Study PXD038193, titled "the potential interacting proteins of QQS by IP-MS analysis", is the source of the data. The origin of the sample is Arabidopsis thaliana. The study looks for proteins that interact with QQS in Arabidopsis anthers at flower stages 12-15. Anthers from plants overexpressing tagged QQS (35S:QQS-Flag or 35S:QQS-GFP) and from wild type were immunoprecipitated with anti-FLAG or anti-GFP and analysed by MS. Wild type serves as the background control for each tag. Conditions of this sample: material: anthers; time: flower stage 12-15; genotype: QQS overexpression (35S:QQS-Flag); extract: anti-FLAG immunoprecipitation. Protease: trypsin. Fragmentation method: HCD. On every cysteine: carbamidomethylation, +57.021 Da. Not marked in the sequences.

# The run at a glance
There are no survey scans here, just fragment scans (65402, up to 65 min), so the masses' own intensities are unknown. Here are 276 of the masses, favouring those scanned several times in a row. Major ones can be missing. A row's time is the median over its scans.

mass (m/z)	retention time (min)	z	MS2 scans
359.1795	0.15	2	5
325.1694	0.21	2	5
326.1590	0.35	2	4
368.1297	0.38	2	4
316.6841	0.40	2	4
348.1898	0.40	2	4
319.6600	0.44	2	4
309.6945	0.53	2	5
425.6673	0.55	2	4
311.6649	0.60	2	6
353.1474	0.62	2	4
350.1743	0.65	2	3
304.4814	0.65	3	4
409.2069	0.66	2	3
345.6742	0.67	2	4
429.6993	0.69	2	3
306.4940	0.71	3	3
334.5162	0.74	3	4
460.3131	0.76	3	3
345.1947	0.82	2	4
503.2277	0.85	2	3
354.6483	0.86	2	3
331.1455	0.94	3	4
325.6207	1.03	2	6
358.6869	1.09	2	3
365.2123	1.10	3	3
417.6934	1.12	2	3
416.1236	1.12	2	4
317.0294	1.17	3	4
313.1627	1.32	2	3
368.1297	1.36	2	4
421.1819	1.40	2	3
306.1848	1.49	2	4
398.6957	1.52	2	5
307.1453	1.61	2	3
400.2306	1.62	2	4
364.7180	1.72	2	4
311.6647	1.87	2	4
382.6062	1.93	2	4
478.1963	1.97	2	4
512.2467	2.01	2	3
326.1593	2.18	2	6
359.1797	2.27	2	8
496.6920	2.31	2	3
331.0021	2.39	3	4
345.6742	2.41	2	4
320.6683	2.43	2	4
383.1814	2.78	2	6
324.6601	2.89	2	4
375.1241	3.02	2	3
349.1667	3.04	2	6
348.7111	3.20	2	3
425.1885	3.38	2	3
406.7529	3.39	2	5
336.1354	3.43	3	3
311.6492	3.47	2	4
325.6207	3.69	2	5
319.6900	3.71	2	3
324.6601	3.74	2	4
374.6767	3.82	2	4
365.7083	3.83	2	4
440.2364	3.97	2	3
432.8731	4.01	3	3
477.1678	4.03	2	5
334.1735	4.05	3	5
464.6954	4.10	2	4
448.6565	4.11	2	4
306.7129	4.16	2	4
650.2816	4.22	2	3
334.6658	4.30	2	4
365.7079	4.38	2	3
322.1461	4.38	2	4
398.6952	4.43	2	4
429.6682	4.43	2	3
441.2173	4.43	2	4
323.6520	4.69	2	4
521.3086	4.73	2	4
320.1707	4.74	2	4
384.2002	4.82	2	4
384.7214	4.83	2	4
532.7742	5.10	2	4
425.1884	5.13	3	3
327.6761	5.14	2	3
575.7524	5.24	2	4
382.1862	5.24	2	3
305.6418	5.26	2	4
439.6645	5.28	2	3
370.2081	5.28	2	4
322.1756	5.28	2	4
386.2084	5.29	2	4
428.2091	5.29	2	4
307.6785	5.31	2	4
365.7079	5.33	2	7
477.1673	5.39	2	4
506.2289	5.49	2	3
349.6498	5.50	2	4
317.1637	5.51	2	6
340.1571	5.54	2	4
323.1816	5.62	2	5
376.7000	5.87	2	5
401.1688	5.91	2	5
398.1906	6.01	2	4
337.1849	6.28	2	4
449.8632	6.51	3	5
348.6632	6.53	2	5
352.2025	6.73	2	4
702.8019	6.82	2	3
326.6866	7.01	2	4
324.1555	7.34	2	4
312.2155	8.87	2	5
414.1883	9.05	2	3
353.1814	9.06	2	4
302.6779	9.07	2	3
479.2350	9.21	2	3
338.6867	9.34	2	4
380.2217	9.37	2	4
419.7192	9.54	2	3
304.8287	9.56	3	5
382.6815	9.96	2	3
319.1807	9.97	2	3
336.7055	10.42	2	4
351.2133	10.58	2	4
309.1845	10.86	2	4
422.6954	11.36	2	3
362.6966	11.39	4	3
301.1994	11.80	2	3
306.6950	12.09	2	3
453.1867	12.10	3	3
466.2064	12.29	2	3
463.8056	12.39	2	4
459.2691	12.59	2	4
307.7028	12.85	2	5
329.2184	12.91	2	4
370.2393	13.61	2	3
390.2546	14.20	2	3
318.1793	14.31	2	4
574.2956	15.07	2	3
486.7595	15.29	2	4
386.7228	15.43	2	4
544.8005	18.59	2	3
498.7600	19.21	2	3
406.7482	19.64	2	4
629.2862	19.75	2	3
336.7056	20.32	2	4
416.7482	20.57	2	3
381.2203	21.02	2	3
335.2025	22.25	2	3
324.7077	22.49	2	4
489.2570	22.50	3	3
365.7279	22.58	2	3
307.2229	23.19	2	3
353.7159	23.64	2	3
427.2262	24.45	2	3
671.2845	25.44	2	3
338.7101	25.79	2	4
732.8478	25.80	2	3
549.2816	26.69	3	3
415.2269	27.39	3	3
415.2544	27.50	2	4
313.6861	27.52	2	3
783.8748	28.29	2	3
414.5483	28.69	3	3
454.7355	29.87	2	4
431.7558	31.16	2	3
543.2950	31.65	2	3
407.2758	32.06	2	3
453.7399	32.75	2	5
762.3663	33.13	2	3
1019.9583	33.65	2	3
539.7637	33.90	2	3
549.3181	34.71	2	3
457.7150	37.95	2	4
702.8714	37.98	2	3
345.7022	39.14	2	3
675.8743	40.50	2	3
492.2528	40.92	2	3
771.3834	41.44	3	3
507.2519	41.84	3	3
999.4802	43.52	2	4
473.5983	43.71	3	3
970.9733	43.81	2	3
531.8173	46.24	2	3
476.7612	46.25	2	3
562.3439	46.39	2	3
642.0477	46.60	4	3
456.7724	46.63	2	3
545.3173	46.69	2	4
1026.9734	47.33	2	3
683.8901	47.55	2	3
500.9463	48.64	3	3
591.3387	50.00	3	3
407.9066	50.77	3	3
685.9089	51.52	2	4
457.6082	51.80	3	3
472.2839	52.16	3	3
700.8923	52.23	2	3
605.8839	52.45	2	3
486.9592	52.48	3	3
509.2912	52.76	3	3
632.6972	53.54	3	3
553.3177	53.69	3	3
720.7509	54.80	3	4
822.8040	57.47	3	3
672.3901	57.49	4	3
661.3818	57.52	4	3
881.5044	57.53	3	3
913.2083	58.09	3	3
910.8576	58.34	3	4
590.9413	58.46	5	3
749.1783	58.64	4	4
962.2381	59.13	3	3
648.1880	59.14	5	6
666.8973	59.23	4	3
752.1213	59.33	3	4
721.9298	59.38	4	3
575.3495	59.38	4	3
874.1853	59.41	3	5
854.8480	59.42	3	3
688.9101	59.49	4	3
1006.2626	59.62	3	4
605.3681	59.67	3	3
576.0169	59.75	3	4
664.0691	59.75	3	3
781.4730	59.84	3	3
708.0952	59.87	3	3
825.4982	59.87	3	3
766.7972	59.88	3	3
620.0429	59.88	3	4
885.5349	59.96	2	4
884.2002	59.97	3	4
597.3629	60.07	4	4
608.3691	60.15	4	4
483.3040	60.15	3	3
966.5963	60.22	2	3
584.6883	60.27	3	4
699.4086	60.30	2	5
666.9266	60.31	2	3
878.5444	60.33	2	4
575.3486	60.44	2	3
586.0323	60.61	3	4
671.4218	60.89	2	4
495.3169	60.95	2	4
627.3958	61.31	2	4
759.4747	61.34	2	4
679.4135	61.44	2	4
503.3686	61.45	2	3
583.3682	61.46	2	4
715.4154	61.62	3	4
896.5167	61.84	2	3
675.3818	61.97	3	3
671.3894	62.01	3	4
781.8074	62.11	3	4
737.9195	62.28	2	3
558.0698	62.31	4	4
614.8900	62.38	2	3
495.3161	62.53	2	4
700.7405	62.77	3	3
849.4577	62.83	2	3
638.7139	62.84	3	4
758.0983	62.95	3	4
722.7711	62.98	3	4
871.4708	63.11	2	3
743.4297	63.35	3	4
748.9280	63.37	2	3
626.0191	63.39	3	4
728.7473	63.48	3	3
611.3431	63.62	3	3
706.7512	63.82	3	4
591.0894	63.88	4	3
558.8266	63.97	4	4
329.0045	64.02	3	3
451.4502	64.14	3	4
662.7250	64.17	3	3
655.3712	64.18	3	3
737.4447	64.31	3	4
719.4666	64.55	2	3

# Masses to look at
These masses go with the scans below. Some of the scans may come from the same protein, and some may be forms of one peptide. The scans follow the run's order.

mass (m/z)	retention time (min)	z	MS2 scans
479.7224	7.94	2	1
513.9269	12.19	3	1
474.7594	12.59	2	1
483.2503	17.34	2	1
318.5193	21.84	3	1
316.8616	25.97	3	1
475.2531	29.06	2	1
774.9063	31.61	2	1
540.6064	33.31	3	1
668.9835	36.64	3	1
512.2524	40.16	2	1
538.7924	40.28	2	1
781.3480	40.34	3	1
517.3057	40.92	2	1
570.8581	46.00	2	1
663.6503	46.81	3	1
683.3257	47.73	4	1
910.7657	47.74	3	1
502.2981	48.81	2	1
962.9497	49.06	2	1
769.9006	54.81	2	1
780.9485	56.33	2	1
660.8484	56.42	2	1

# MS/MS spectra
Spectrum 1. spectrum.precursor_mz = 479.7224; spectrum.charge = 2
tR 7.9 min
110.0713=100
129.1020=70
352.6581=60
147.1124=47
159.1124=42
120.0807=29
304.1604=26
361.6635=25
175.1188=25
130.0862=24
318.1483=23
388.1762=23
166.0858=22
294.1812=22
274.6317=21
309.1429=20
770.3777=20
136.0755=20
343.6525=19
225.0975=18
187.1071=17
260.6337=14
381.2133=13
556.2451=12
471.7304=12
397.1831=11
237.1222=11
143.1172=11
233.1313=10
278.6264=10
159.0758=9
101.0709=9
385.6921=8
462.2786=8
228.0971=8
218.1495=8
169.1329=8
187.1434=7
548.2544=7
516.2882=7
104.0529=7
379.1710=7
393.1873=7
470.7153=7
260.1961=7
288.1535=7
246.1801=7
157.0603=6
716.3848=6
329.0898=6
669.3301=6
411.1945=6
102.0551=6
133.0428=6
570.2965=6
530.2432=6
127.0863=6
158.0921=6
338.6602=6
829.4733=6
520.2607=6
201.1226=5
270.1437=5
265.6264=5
Peak annotations: H immonium (110.0713), b7-18^2 (352.6581), F immonium (120.0807), b7^2 (361.6635), b6^2 (318.1483), b8-18^2 (388.1762), y1 (166.0858), b5^2 (274.6317), b6-18^2 (309.1429), b2 (225.0975), b8^2 (397.1831), y2 (237.1222), b5 (548.2544), b4-18 (393.1873), parent-18^2 (470.7153), b4 (411.1945), b5-18 (530.2432), a5 (520.2607), b5-18^2 (265.6264)
First choice: HSVSHSSAF (prob. 95%)

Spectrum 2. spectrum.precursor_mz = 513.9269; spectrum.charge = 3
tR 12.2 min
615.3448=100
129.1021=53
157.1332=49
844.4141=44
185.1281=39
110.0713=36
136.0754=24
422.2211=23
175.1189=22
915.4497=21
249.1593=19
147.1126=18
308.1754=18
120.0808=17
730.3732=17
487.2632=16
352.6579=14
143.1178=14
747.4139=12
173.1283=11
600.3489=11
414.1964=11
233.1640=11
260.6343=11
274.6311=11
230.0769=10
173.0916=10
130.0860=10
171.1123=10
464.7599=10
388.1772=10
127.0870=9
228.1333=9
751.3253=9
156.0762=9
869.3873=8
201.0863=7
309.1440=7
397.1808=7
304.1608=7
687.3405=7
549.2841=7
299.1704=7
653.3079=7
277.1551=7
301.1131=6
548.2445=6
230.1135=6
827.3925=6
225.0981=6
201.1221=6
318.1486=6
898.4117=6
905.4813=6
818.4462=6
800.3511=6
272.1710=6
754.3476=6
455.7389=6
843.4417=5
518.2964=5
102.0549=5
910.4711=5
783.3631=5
Against scan 1, this peptide measures about 581.33 Da heavier. The peaks in common include that scan's b2, b5^2, b6^2 and b8^2. Shifted by that mass: that scan's y1 to 747.4139 (y6 here), y2 to 818.4462 (y7 here).
Peak annotations: H immonium (110.0713), y1 (175.1189), F immonium (120.0808), y4 (487.2632), b7-18^2 (352.6579), y6 (747.4139), y5 (600.3489), b5^2 (274.6311), b8-18^2 (388.1772), b6-18^2 (309.1440), b8^2 (397.1808), b2 (225.0981), b6^2 (318.1486), y8 (905.4813), y7 (818.4462), y2 (272.1710)
First choice: HSVSHSSAFITNPR (prob. 99%)

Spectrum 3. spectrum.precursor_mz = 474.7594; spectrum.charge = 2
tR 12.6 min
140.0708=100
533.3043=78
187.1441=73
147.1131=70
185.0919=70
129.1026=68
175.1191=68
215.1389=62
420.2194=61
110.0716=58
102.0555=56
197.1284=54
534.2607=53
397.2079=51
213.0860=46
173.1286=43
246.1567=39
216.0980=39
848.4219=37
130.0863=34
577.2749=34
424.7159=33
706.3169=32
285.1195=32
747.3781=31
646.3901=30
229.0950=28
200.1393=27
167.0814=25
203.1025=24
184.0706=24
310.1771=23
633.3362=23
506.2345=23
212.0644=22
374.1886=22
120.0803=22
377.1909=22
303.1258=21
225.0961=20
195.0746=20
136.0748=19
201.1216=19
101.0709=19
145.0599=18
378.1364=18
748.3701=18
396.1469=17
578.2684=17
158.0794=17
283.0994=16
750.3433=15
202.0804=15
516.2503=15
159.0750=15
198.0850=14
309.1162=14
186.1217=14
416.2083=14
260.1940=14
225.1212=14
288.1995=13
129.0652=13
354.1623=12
Peak annotations: y5 (533.3043), y1 (175.1191), y4 (420.2194), b4-18 (285.1195), y6 (646.3901), b3-18 (184.0706), b4 (303.1258), b2 (145.0599), b3 (202.0804), b5 (416.2083)
First choice: SGGTILGTSR (prob. 99%)
Likely interfering peptide: ETNNLTNVHSYK (3+), giving y1 (147.1131), y2 (310.1771), y3 (397.2079), y4 (534.2607), y5 (633.3362), y6 (747.3781), y7 (848.4219)

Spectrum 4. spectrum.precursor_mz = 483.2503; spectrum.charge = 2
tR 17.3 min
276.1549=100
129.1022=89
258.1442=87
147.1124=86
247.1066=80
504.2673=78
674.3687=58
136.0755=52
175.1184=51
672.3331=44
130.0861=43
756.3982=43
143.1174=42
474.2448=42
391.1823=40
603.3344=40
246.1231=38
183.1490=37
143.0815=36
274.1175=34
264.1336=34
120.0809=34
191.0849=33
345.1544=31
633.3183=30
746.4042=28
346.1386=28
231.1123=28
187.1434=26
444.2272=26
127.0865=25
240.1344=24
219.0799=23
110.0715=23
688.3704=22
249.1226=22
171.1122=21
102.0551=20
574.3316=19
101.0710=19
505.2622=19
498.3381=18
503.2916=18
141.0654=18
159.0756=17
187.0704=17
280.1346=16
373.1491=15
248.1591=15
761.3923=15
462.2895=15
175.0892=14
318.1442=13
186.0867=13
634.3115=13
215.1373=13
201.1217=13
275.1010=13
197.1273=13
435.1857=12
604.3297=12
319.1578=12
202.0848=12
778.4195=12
Peak annotations: y2 (276.1549), y1-18 (129.1022), y2-18 (258.1442), y1 (147.1124), y4 (504.2673), y6 (674.3687), Y immonium (136.0755), b6-18 (672.3331), y1-17 (130.0861), internal AV-28 (143.1174), parent-18^2 (474.2448), y3 (391.1823), y5 (603.3344), b2-18 (274.1175), a2 (264.1336), b3-18 (345.1544), b3-17 (346.1386), b4-18 (444.2272), internal AV (171.1122), E immonium (102.0551), a1 (101.0710), b2-17 (275.1010)
First choice: QYAVLDEK (prob. 99%)

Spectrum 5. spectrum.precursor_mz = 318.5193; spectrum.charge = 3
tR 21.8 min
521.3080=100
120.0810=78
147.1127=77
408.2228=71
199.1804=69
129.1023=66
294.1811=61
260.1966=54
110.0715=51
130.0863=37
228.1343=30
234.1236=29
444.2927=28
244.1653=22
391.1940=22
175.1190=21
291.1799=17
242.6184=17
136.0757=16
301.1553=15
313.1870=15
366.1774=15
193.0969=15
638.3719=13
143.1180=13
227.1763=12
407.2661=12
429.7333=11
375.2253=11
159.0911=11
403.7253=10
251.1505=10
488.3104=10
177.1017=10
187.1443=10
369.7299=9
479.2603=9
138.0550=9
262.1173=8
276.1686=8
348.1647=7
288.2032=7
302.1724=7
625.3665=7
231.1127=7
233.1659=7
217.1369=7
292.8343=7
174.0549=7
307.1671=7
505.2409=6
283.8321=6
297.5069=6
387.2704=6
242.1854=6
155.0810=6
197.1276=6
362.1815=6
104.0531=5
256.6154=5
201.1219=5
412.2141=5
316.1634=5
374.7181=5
Peak annotations: y1 (147.1127), y1-18 (129.1023), y2 (260.1966), H immonium (110.0715), y1-17 (130.0863), y5^2 (313.1870), internal HLD (366.1774), y3 (375.2253), y4 (488.3104), y6^2 (369.7299), internal IHLD (479.2603), y5 (625.3665), y2-18 (242.1854)
First choice: NTIHLDLK (prob. 98%)

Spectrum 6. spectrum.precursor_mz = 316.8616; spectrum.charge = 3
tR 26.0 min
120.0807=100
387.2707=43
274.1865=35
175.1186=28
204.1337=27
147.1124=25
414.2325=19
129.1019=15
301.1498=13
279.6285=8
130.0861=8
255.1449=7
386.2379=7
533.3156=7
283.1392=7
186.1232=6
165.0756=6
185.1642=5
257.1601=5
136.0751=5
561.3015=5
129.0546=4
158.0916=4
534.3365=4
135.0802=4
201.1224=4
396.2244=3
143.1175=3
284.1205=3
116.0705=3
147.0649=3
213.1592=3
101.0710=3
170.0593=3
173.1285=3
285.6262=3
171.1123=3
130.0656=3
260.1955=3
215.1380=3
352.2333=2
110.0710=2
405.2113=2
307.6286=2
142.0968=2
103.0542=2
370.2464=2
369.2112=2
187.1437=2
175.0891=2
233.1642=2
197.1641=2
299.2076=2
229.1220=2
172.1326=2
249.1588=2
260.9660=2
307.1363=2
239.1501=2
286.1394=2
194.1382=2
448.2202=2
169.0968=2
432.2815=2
Peak annotations: no assignments
First choice: unassigned

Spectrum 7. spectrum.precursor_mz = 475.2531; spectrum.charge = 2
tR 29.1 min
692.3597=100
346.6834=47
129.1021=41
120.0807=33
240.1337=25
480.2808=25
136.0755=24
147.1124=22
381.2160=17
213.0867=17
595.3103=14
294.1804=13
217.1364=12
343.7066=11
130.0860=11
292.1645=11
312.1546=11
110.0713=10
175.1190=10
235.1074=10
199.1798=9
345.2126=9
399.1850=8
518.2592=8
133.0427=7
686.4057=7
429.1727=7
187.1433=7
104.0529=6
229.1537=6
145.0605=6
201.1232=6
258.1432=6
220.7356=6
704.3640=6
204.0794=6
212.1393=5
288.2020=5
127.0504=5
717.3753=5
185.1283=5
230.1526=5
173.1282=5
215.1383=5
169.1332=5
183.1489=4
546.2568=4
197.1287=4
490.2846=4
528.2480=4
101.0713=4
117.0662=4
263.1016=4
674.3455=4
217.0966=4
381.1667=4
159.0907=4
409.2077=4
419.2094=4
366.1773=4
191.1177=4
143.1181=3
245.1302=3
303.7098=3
Peak annotations: y6 (692.3597), y6^2 (346.6834), y1-18 (129.1021), F immonium (120.0807), b3-18 (240.1337), y4 (480.2808), y1 (147.1124), y3 (381.2160), internal PD (213.0867), y5 (595.3103), y2 (294.1804), y1-17 (130.0860), internal PDV (312.1546), internal SF (235.1074), internal PDVS (399.1850), b2 (145.0605), internal SI (201.1232), b3 (258.1432), b2-18 (127.0504), a3 (230.1526), internal SI-28 (173.1282), internal PDVSF (546.2568), a2 (117.0662), y6-18 (674.3455), internal SF-18 (217.0966)
First choice: GSIPDVSFK (prob. 99%)

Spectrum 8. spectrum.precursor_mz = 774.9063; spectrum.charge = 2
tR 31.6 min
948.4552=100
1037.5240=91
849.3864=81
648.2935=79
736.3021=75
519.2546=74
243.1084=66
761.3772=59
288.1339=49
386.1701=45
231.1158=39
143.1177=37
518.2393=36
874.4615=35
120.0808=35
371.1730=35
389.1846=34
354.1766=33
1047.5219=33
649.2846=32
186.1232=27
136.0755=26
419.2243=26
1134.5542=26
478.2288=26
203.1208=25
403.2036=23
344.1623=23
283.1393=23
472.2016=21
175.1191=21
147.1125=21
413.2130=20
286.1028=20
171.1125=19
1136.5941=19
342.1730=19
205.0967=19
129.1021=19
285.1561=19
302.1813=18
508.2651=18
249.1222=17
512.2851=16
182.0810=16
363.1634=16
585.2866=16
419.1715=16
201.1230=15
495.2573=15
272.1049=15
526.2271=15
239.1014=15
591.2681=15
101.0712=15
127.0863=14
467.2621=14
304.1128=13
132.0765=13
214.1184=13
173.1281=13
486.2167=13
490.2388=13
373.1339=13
Peak annotations: y10 (1037.5240), y7 (648.2935), y8 (761.3772), a2 (143.1177), y9 (874.4615), Y immonium (136.0755), y4 (419.2243), y1 (147.1125), b4 (413.2130), b2 (171.1125), y11 (1136.5941), y1-18 (129.1021), b3 (285.1561), b5 (512.2851), b5-17 (495.2573), y6 (591.2681), Q immonium (101.0712)
First choice: GINQVYIIGGDGSQK (prob. 99%)

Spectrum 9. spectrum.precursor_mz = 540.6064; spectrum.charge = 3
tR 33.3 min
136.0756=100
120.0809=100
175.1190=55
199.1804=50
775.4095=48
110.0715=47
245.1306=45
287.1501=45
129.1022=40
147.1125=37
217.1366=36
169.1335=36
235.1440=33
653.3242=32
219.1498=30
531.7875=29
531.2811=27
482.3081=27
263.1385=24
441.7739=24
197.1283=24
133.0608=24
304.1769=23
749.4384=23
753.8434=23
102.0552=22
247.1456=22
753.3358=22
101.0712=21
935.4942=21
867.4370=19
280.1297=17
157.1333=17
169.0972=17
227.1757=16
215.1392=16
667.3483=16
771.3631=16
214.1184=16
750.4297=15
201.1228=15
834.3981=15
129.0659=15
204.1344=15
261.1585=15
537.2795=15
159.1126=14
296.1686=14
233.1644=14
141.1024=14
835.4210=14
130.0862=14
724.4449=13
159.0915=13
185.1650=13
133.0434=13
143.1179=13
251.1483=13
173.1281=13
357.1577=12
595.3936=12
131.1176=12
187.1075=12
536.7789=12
Peak annotations: Y immonium (136.0756), y1 (175.1190), H immonium (110.0715), y5 (653.3242), E immonium (102.0552), b6 (771.3631), b2 (251.1483)
First choice: IHYVEEPVSDYIR (prob. 90%)

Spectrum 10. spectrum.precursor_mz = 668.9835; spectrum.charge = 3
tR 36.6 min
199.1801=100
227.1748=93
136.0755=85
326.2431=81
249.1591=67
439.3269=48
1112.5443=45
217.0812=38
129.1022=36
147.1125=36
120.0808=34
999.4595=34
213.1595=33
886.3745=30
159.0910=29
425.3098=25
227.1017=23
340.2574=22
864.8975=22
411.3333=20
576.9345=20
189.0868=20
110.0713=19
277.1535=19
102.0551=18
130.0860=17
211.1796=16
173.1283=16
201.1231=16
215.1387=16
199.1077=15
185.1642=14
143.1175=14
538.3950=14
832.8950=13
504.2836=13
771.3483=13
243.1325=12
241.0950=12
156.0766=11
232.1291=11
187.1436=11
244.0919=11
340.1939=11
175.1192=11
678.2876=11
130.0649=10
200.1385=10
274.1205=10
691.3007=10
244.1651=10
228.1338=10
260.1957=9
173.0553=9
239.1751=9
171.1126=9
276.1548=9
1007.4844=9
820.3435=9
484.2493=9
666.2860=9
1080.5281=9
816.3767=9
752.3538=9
Peak annotations: Y immonium (136.0755), a2 (249.1591), y1-18 (129.1022), y1 (147.1125), W immonium (159.0910), y14^2 (864.8975), y14^3 (576.9345), H immonium (110.0713), b2 (277.1535), E immonium (102.0551), y1-17 (130.0860), y14-64^2 (832.8950), y6 (678.2876), y2 (276.1548), y13^2 (816.3767)
First choice: IYPELWHQM[+15.9949]IGESEEK (prob. 90%)

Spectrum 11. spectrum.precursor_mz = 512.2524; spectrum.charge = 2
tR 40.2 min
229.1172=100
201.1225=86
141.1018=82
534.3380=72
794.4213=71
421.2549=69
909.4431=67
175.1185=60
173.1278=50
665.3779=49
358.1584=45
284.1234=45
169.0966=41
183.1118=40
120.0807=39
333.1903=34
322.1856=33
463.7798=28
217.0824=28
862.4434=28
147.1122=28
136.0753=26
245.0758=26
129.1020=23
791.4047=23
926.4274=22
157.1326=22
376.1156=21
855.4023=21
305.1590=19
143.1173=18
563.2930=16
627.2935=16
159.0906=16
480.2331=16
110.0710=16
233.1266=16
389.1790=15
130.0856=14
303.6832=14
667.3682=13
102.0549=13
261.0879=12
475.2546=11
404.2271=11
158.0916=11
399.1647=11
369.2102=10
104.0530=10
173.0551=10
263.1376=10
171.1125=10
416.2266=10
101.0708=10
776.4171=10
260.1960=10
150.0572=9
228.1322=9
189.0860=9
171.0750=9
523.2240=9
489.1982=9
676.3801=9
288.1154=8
Peak annotations: a2 (141.1018), b3 (284.1234), b2 (169.0966), F immonium (120.0807), y2 (333.1903), y7-64 (862.4434), y1 (147.1122), y1-18 (129.1020), y6-64 (791.4047), y6 (855.4023), y4-64 (563.2930), y4 (627.2935), W immonium (159.0906), y1-17 (130.0856), M immonium (104.0530), y3-64 (416.2266), internal DIFM[+15.9949] (523.2240), y5-64 (676.3801)
First choice: PADIFM[+15.9949]WK (prob. 95%)

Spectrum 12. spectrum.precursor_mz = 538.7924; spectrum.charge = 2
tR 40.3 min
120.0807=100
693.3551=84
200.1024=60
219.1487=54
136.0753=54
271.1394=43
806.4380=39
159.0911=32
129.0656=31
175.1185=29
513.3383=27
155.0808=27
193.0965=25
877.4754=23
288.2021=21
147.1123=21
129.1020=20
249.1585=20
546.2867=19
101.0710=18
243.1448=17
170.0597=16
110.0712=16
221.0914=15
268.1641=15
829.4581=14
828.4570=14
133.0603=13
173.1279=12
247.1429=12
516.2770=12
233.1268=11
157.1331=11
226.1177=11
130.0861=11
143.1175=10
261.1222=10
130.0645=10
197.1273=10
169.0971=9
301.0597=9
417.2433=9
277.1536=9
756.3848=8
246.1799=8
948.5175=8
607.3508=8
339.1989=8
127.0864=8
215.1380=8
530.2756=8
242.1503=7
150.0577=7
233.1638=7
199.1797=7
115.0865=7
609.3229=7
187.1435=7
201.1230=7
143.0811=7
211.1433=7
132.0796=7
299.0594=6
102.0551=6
Peak annotations: F immonium (120.0807), y5 (693.3551), b3 (200.1024), b4 (271.1394), y6 (806.4380), b2 (129.0656), y1 (175.1185), y7 (877.4754), y2 (288.2021), y4 (546.2867), a2 (101.0710), a4 (243.1448), y3 (417.2433), y8 (948.5175), parent-17^2 (530.2756), internal AA-28 (115.0865), internal AA (143.0811), E immonium (102.0551)
First choice: GAAAIFEEIR (prob. 99%)

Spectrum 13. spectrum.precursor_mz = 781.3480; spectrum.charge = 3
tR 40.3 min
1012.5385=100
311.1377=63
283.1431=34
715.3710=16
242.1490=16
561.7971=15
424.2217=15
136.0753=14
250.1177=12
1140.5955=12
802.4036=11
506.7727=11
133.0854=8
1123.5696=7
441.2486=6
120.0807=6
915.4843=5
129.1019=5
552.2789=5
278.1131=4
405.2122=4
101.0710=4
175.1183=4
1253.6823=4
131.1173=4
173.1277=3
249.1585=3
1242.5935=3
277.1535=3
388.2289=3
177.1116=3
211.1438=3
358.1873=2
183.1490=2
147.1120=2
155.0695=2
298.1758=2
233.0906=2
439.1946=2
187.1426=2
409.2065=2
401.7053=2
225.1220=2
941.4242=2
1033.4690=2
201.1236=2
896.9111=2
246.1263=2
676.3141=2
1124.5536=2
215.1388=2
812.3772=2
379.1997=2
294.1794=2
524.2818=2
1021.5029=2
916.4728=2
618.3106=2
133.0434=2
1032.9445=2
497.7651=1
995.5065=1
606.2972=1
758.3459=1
Peak annotations: Y immonium (136.0753), a2 (250.1177), F immonium (120.0807), y1-18 (129.1019), b2 (278.1131), y11 (1242.5935), y1 (147.1120), y8 (941.4242), y7 (812.3772), y5 (618.3106), C(cam) immonium (133.0434), y18^2 (1032.9445), y13^2 (758.3459)
First choice: NYGSEFECISTLEGHENEVK (prob. 90%)

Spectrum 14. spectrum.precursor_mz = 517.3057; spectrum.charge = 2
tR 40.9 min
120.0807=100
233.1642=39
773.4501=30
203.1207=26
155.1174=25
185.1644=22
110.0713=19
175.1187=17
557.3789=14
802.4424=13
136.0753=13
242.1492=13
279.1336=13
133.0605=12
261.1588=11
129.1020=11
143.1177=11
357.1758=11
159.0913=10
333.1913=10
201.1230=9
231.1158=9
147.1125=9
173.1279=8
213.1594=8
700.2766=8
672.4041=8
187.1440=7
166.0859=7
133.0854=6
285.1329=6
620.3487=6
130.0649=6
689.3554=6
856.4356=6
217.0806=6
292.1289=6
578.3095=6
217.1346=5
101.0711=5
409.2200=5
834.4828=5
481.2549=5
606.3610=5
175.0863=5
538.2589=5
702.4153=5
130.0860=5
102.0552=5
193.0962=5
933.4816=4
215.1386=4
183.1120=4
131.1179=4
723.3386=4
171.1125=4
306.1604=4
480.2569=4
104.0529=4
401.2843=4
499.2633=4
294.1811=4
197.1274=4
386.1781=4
Peak annotations: F immonium (120.0807), a2 (233.1642), y7 (773.4501), y1 (175.1187), y5 (557.3789), b2 (261.1588), y6 (672.4041), y3 (401.2843)
First choice: FLTDGVLIR (prob. 98%)

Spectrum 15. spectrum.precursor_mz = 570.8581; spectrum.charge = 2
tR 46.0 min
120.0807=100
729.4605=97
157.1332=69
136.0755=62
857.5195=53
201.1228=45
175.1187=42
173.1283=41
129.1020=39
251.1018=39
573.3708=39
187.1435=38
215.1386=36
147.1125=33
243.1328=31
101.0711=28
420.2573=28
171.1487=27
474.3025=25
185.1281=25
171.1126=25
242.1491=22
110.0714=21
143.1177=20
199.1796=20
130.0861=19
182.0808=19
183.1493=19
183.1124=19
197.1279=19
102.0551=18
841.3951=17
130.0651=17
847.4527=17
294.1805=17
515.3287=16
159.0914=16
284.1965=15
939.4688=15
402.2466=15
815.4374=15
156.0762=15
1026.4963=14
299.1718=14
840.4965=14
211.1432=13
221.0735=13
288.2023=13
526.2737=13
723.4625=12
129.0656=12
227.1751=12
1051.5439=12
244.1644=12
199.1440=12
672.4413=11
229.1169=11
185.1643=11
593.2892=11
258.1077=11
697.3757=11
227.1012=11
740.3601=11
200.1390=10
Peak annotations: y7 (729.4605), y8 (857.5195), y1 (175.1187), y5 (573.3708), Q immonium (101.0711), y8-18^2 (420.2573), y4 (474.3025), b2 (171.1126), a2 (143.1177), b3 (284.1965), internal GIQ (299.1718), y8-17 (840.4965), y2 (288.2023), y6 (672.4413)
First choice: LGIQGVVSVIR (prob. 99%)

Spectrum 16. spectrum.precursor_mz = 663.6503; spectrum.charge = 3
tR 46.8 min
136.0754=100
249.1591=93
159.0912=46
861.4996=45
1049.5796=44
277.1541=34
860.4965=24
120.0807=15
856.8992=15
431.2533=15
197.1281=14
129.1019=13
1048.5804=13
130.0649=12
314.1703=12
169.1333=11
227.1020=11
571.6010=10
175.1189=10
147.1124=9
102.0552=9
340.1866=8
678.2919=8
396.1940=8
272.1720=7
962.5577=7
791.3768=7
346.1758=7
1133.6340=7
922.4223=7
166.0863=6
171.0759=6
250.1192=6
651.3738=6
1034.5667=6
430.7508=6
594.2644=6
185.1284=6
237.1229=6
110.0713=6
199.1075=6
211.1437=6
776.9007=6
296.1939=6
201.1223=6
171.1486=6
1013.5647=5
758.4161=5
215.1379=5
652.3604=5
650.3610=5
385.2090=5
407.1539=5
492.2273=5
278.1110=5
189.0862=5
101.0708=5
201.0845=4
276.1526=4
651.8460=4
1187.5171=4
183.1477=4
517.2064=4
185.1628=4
Relative to scan 10, this peptide measures about 16.00 Da lighter. The peaks in common include scan 10's b2, y1, y2 and y6. Shifted by that mass, divided by the ion's charge: that scan's y14^2 to 856.8992, y14^3 to 571.6010.
Peak annotations: Y immonium (136.0754), a2 (249.1591), W immonium (159.0912), b2 (277.1541), y14^2 (856.8992), y1-18 (129.1019), internal PE (227.1020), y14^3 (571.6010), y1 (147.1124), E immonium (102.0552), internal PEL (340.1866), y6 (678.2919), y7^2 (396.1940), y7 (791.3768), y8 (922.4223), y10^2 (594.2644), H immonium (110.0713), internal PE-28 (199.1075), y4 (492.2273), Q immonium (101.0708), y2 (276.1526), y10 (1187.5171)
First choice: IYPELWHQMIGESEEK (prob. 99%)

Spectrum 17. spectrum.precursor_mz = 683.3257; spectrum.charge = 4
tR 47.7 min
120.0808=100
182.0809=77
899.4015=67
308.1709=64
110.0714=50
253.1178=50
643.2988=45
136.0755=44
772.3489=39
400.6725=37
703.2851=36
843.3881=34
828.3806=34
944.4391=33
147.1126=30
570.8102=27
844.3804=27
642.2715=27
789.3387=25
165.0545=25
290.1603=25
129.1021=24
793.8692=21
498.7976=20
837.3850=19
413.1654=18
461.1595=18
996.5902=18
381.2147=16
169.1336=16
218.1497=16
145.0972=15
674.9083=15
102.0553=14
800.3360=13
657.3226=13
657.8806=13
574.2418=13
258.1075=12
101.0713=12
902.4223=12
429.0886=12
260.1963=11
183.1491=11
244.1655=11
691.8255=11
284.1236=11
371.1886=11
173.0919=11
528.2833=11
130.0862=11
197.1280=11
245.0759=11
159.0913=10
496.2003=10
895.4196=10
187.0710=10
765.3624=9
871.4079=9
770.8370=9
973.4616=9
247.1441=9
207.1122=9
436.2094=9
Peak annotations: F immonium (120.0808), b3 (308.1709), H immonium (110.0714), b12^2 (643.2988), Y immonium (136.0755), y6 (772.3489), y7 (843.3881), b16-18^2 (828.3806), y8 (944.4391), y1 (147.1126), b3-18 (290.1603), y1-18 (129.1021), b15^2 (793.8692), b16^2 (837.3850), y3 (381.2147), y2 (218.1497), internal TA-28 (145.0972), E immonium (102.0553), y5 (657.3226), b13^2 (691.8255), internal TA (173.0919), y4 (528.2833), y1-17 (130.0862), internal DE (245.0759), internal DA (187.0710), b14^2 (765.3624)
First choice: GLHPISDANEHNPFGSLTADEFYAK (prob. 99%)

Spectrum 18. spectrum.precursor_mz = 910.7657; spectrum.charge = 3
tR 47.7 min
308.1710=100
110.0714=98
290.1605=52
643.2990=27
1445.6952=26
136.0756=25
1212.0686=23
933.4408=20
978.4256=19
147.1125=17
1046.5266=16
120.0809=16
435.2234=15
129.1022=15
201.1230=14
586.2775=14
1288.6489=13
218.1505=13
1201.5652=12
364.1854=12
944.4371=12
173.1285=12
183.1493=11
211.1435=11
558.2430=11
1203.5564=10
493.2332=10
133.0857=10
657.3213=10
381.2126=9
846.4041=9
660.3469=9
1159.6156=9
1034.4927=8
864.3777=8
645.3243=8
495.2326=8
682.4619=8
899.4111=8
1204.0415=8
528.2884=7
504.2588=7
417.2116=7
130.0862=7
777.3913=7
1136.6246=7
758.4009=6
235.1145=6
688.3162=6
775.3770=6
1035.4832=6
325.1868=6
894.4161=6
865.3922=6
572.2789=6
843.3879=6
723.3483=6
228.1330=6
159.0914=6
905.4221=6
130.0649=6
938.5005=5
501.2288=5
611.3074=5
The same neutral mass as scan 17, at another charge and at about the same time. Shared peaks include that scan's b12^2, y1, y2, y3, y4, y5, y7 and y8.
Peak annotations: b3 (308.1710), H immonium (110.0714), b3-18 (290.1605), b12^2 (643.2990), y13 (1445.6952), Y immonium (136.0756), y22^2 (1212.0686), y1 (147.1125), F immonium (120.0809), y1-18 (129.1022), y2-17 (201.1230), b11^2 (586.2775), y2 (218.1505), y11 (1201.5652), y3-17 (364.1854), y8 (944.4371), internal PI-28 (183.1493), internal PI (211.1435), y22-17^2 (1203.5564), y5 (657.3213), y3 (381.2126), b10 (1034.4927), y4 (528.2884), y1-17 (130.0862), y7 (843.3879), y13^2 (723.3483)
First choice: GLHPISDANEHNPFGSLTADEFYAK (prob. 99%)

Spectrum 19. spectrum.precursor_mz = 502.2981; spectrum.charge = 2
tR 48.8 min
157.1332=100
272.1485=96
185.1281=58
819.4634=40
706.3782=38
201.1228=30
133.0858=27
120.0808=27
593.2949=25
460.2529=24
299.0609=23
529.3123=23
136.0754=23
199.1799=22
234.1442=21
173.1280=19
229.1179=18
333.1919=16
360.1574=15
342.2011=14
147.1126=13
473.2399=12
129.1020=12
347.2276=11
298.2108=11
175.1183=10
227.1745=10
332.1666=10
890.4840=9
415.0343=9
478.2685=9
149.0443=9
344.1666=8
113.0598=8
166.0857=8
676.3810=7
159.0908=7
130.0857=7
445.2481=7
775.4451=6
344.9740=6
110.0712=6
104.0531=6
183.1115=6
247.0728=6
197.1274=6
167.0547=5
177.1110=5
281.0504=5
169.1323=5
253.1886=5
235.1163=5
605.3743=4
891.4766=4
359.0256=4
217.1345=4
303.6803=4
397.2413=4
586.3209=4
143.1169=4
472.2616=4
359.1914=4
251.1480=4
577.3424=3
Peak annotations: a2 (157.1332), b2 (185.1281), y7 (819.4634), y6 (706.3782), y5 (593.2949), y4-18 (460.2529), y2 (234.1442), internal LDM (360.1574), internal LLD (342.2011), y1 (147.1126), internal LLDM (473.2399), y1-18 (129.1020), y3 (347.2276), b3 (298.2108), y4 (478.2685), y1-17 (130.0857), M immonium (104.0531)
First choice: ALLLDMISK (prob. 99%)

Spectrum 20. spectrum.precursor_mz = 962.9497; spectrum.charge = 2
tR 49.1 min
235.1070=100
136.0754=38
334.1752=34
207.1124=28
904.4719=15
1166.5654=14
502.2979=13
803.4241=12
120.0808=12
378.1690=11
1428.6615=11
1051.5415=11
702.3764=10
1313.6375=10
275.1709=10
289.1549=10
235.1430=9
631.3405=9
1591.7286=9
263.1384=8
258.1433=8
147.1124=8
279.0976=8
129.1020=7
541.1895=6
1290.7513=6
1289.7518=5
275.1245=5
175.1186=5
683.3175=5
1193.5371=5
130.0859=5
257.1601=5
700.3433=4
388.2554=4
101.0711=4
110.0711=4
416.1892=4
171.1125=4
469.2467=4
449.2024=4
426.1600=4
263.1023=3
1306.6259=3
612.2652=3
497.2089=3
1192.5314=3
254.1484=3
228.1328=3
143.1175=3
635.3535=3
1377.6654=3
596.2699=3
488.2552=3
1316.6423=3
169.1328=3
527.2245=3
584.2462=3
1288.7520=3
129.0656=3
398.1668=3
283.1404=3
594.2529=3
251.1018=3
Peak annotations: b2 (235.1070), Y immonium (136.0754), b3 (334.1752), a2 (207.1124), y8 (904.4719), y10 (1166.5654), y4 (502.2979), y7 (803.4241), F immonium (120.0808), y12 (1428.6615), y9 (1051.5415), y6 (702.3764), y11 (1313.6375), y2 (275.1709), internal VY-28 (235.1430), y5 (631.3405), y13 (1591.7286), internal VY (263.1384), y2-17 (258.1433), y1 (147.1124), internal YD (279.0976), y1-18 (129.1020), internal YDFD (541.1895), y1-17 (130.0859), y2-18 (257.1601), y3 (388.2554), Q immonium (101.0711), internal AV (171.1125), internal AVYD (449.2024), internal DF (263.1023), b5 (612.2652), internal NI (228.1328), internal AV-28 (143.1175), b5-18 (594.2529), internal YD-28 (251.1018)
First choice: YAVYDFDFTTAENIQK (prob. 99%)

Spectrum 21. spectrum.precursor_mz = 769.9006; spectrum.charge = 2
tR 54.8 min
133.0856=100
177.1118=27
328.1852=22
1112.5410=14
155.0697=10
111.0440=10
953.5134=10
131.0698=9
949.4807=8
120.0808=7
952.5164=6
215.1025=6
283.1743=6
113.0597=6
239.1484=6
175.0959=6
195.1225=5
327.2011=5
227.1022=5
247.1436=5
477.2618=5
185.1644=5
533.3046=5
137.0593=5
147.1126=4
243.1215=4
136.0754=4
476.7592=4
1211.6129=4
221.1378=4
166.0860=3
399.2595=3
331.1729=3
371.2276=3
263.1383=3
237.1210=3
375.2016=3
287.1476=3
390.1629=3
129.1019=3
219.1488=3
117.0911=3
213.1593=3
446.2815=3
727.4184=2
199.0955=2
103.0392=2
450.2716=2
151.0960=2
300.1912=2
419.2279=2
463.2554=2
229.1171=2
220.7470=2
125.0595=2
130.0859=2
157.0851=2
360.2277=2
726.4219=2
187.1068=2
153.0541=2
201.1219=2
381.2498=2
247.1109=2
Peak annotations: b3 (328.1852), y9 (1112.5410), y8 (949.4807), b2 (215.1025), y4 (533.3046), y1 (147.1126), Y immonium (136.0754), y10 (1211.6129), y1-18 (129.1019), a3 (300.1912), y1-17 (130.0859), a2 (187.1068)
First choice: VDLVYGDMLSWLK (prob. 99%)

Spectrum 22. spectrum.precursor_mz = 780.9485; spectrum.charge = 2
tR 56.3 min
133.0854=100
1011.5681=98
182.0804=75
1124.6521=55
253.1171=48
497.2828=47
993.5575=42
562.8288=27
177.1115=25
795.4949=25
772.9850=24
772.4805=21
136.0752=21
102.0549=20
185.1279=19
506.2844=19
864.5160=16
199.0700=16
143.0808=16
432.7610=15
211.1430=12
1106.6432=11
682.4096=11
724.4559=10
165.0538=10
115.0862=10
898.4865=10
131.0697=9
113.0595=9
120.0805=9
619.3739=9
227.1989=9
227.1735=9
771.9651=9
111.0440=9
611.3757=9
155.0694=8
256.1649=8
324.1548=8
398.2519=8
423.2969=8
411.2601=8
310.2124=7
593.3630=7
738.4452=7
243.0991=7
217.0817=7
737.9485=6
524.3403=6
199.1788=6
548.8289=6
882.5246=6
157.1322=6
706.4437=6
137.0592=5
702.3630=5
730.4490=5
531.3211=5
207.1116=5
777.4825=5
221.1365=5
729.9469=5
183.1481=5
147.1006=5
Peak annotations: b10 (1011.5681), y1 (182.0804), b11 (1124.6521), y2 (253.1171), b10-18 (993.5575), b8 (795.4949), Y immonium (136.0752), E immonium (102.0549), internal LA (185.1279), b9-18 (864.5160), internal SE-18 (199.0700), internal AA (143.0808), b2 (211.1430), b11-18 (1106.6432), b7 (724.4559), internal AA-28 (115.0862), internal IL (227.1735), b6 (611.3757), internal LAA (256.1649), y3 (324.1548), b4 (423.2969), internal PLVT (411.2601), internal PLV (310.2124), b6-18 (593.3630), internal SE (217.0817), b5 (524.3403), internal IL-28 (199.1788), b9 (882.5246), internal LA-28 (157.1322), b7-18 (706.4437), b8-18 (777.4825), a2 (183.1481)
First choice: IPLVTSLASEILAAY (prob. 99%)

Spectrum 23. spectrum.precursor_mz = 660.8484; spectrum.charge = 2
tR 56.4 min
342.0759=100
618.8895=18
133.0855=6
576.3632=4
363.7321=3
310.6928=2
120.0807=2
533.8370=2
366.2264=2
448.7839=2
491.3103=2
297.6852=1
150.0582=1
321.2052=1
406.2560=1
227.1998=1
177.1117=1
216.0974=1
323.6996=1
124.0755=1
Peak annotations: F immonium (120.0807), y1 (150.0582), b2 (216.0974)
First choice: TNPVVAEIFSLM (prob. 50%)

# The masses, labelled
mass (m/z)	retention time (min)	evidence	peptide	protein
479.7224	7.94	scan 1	HSVSHSSAF	MAGL16
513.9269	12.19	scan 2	HSVSHSSAFITNPR	MAGL16
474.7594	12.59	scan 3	SGGTILGTSR	PFK1
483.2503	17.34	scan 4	QYAVLDEK	RTNLB1 (or a close relative)
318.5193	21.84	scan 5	NTIHLDLK	PFK1
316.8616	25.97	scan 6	unlabelled	-
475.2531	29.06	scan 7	GSIPDVSFK	MAGL16
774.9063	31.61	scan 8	GINQVYIIGGDGSQK	PFK1
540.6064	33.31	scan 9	IHYVEEPVSDYIR	At4g18465
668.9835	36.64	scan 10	IYPELWHQM[+15.9949]IGESEEK	MAGL16
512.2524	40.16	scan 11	PADIFM[+15.9949]WK	RTNLB1 (or a close relative)
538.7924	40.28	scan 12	GAAAIFEEIR	PFK1
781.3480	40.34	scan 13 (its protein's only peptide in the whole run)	NYGSEFECISTLEGHENEVK	CIA1 (rests on one peptide)
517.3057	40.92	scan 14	FLTDGVLIR	At4g18465
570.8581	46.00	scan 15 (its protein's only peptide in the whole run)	LGIQGVVSVIR	At1g71180 (rests on one peptide)
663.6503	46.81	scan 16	IYPELWHQMIGESEEK	MAGL16
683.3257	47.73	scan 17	GLHPISDANEHNPFGSLTADEFYAK	MAGL16
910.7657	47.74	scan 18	GLHPISDANEHNPFGSLTADEFYAK	MAGL16
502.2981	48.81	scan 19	ALLLDMISK	At3g02650
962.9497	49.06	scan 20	YAVYDFDFTTAENIQK	ADF12
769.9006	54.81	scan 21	VDLVYGDMLSWLK	MAGL16
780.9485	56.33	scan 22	IPLVTSLASEILAAY	CRD1
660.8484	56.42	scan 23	TNPVVAEIFSLM (uncertain)	CRD1, if the peptide is right

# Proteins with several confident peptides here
- Scans 1, 2, 7, 10, 16, 17, 18 and 21: 6 peptides of Alpha/beta-Hydrolases superfamily protein (MAGL16, Q8VZV6). These scans cover residues 2-40, 201-209 and 286-314 of its 330 residues.
- Scans 3, 5, 8 and 12: 4 peptides of ATP-dependent 6-phosphofructokinase 1 (PFK1, Q9M0F9). These scans cover residues 141-148, 156-165 and 181-205 of its 473 residues.
- Scans 4 and 11: 2 peptides of Reticulon-like protein B1 (RTNLB1, Q9SUR3). These scans cover residues 89-96 and 252-259 of its 275 residues. Each could also come from a close relative.
- Scans 9 and 14: 2 peptides of Probable pre-mRNA-splicing factor ATP-dependent RNA helicase DEAH9 (At4g18465, F4JRJ6). These scans cover residues 145-153 and 248-260 of its 695 residues.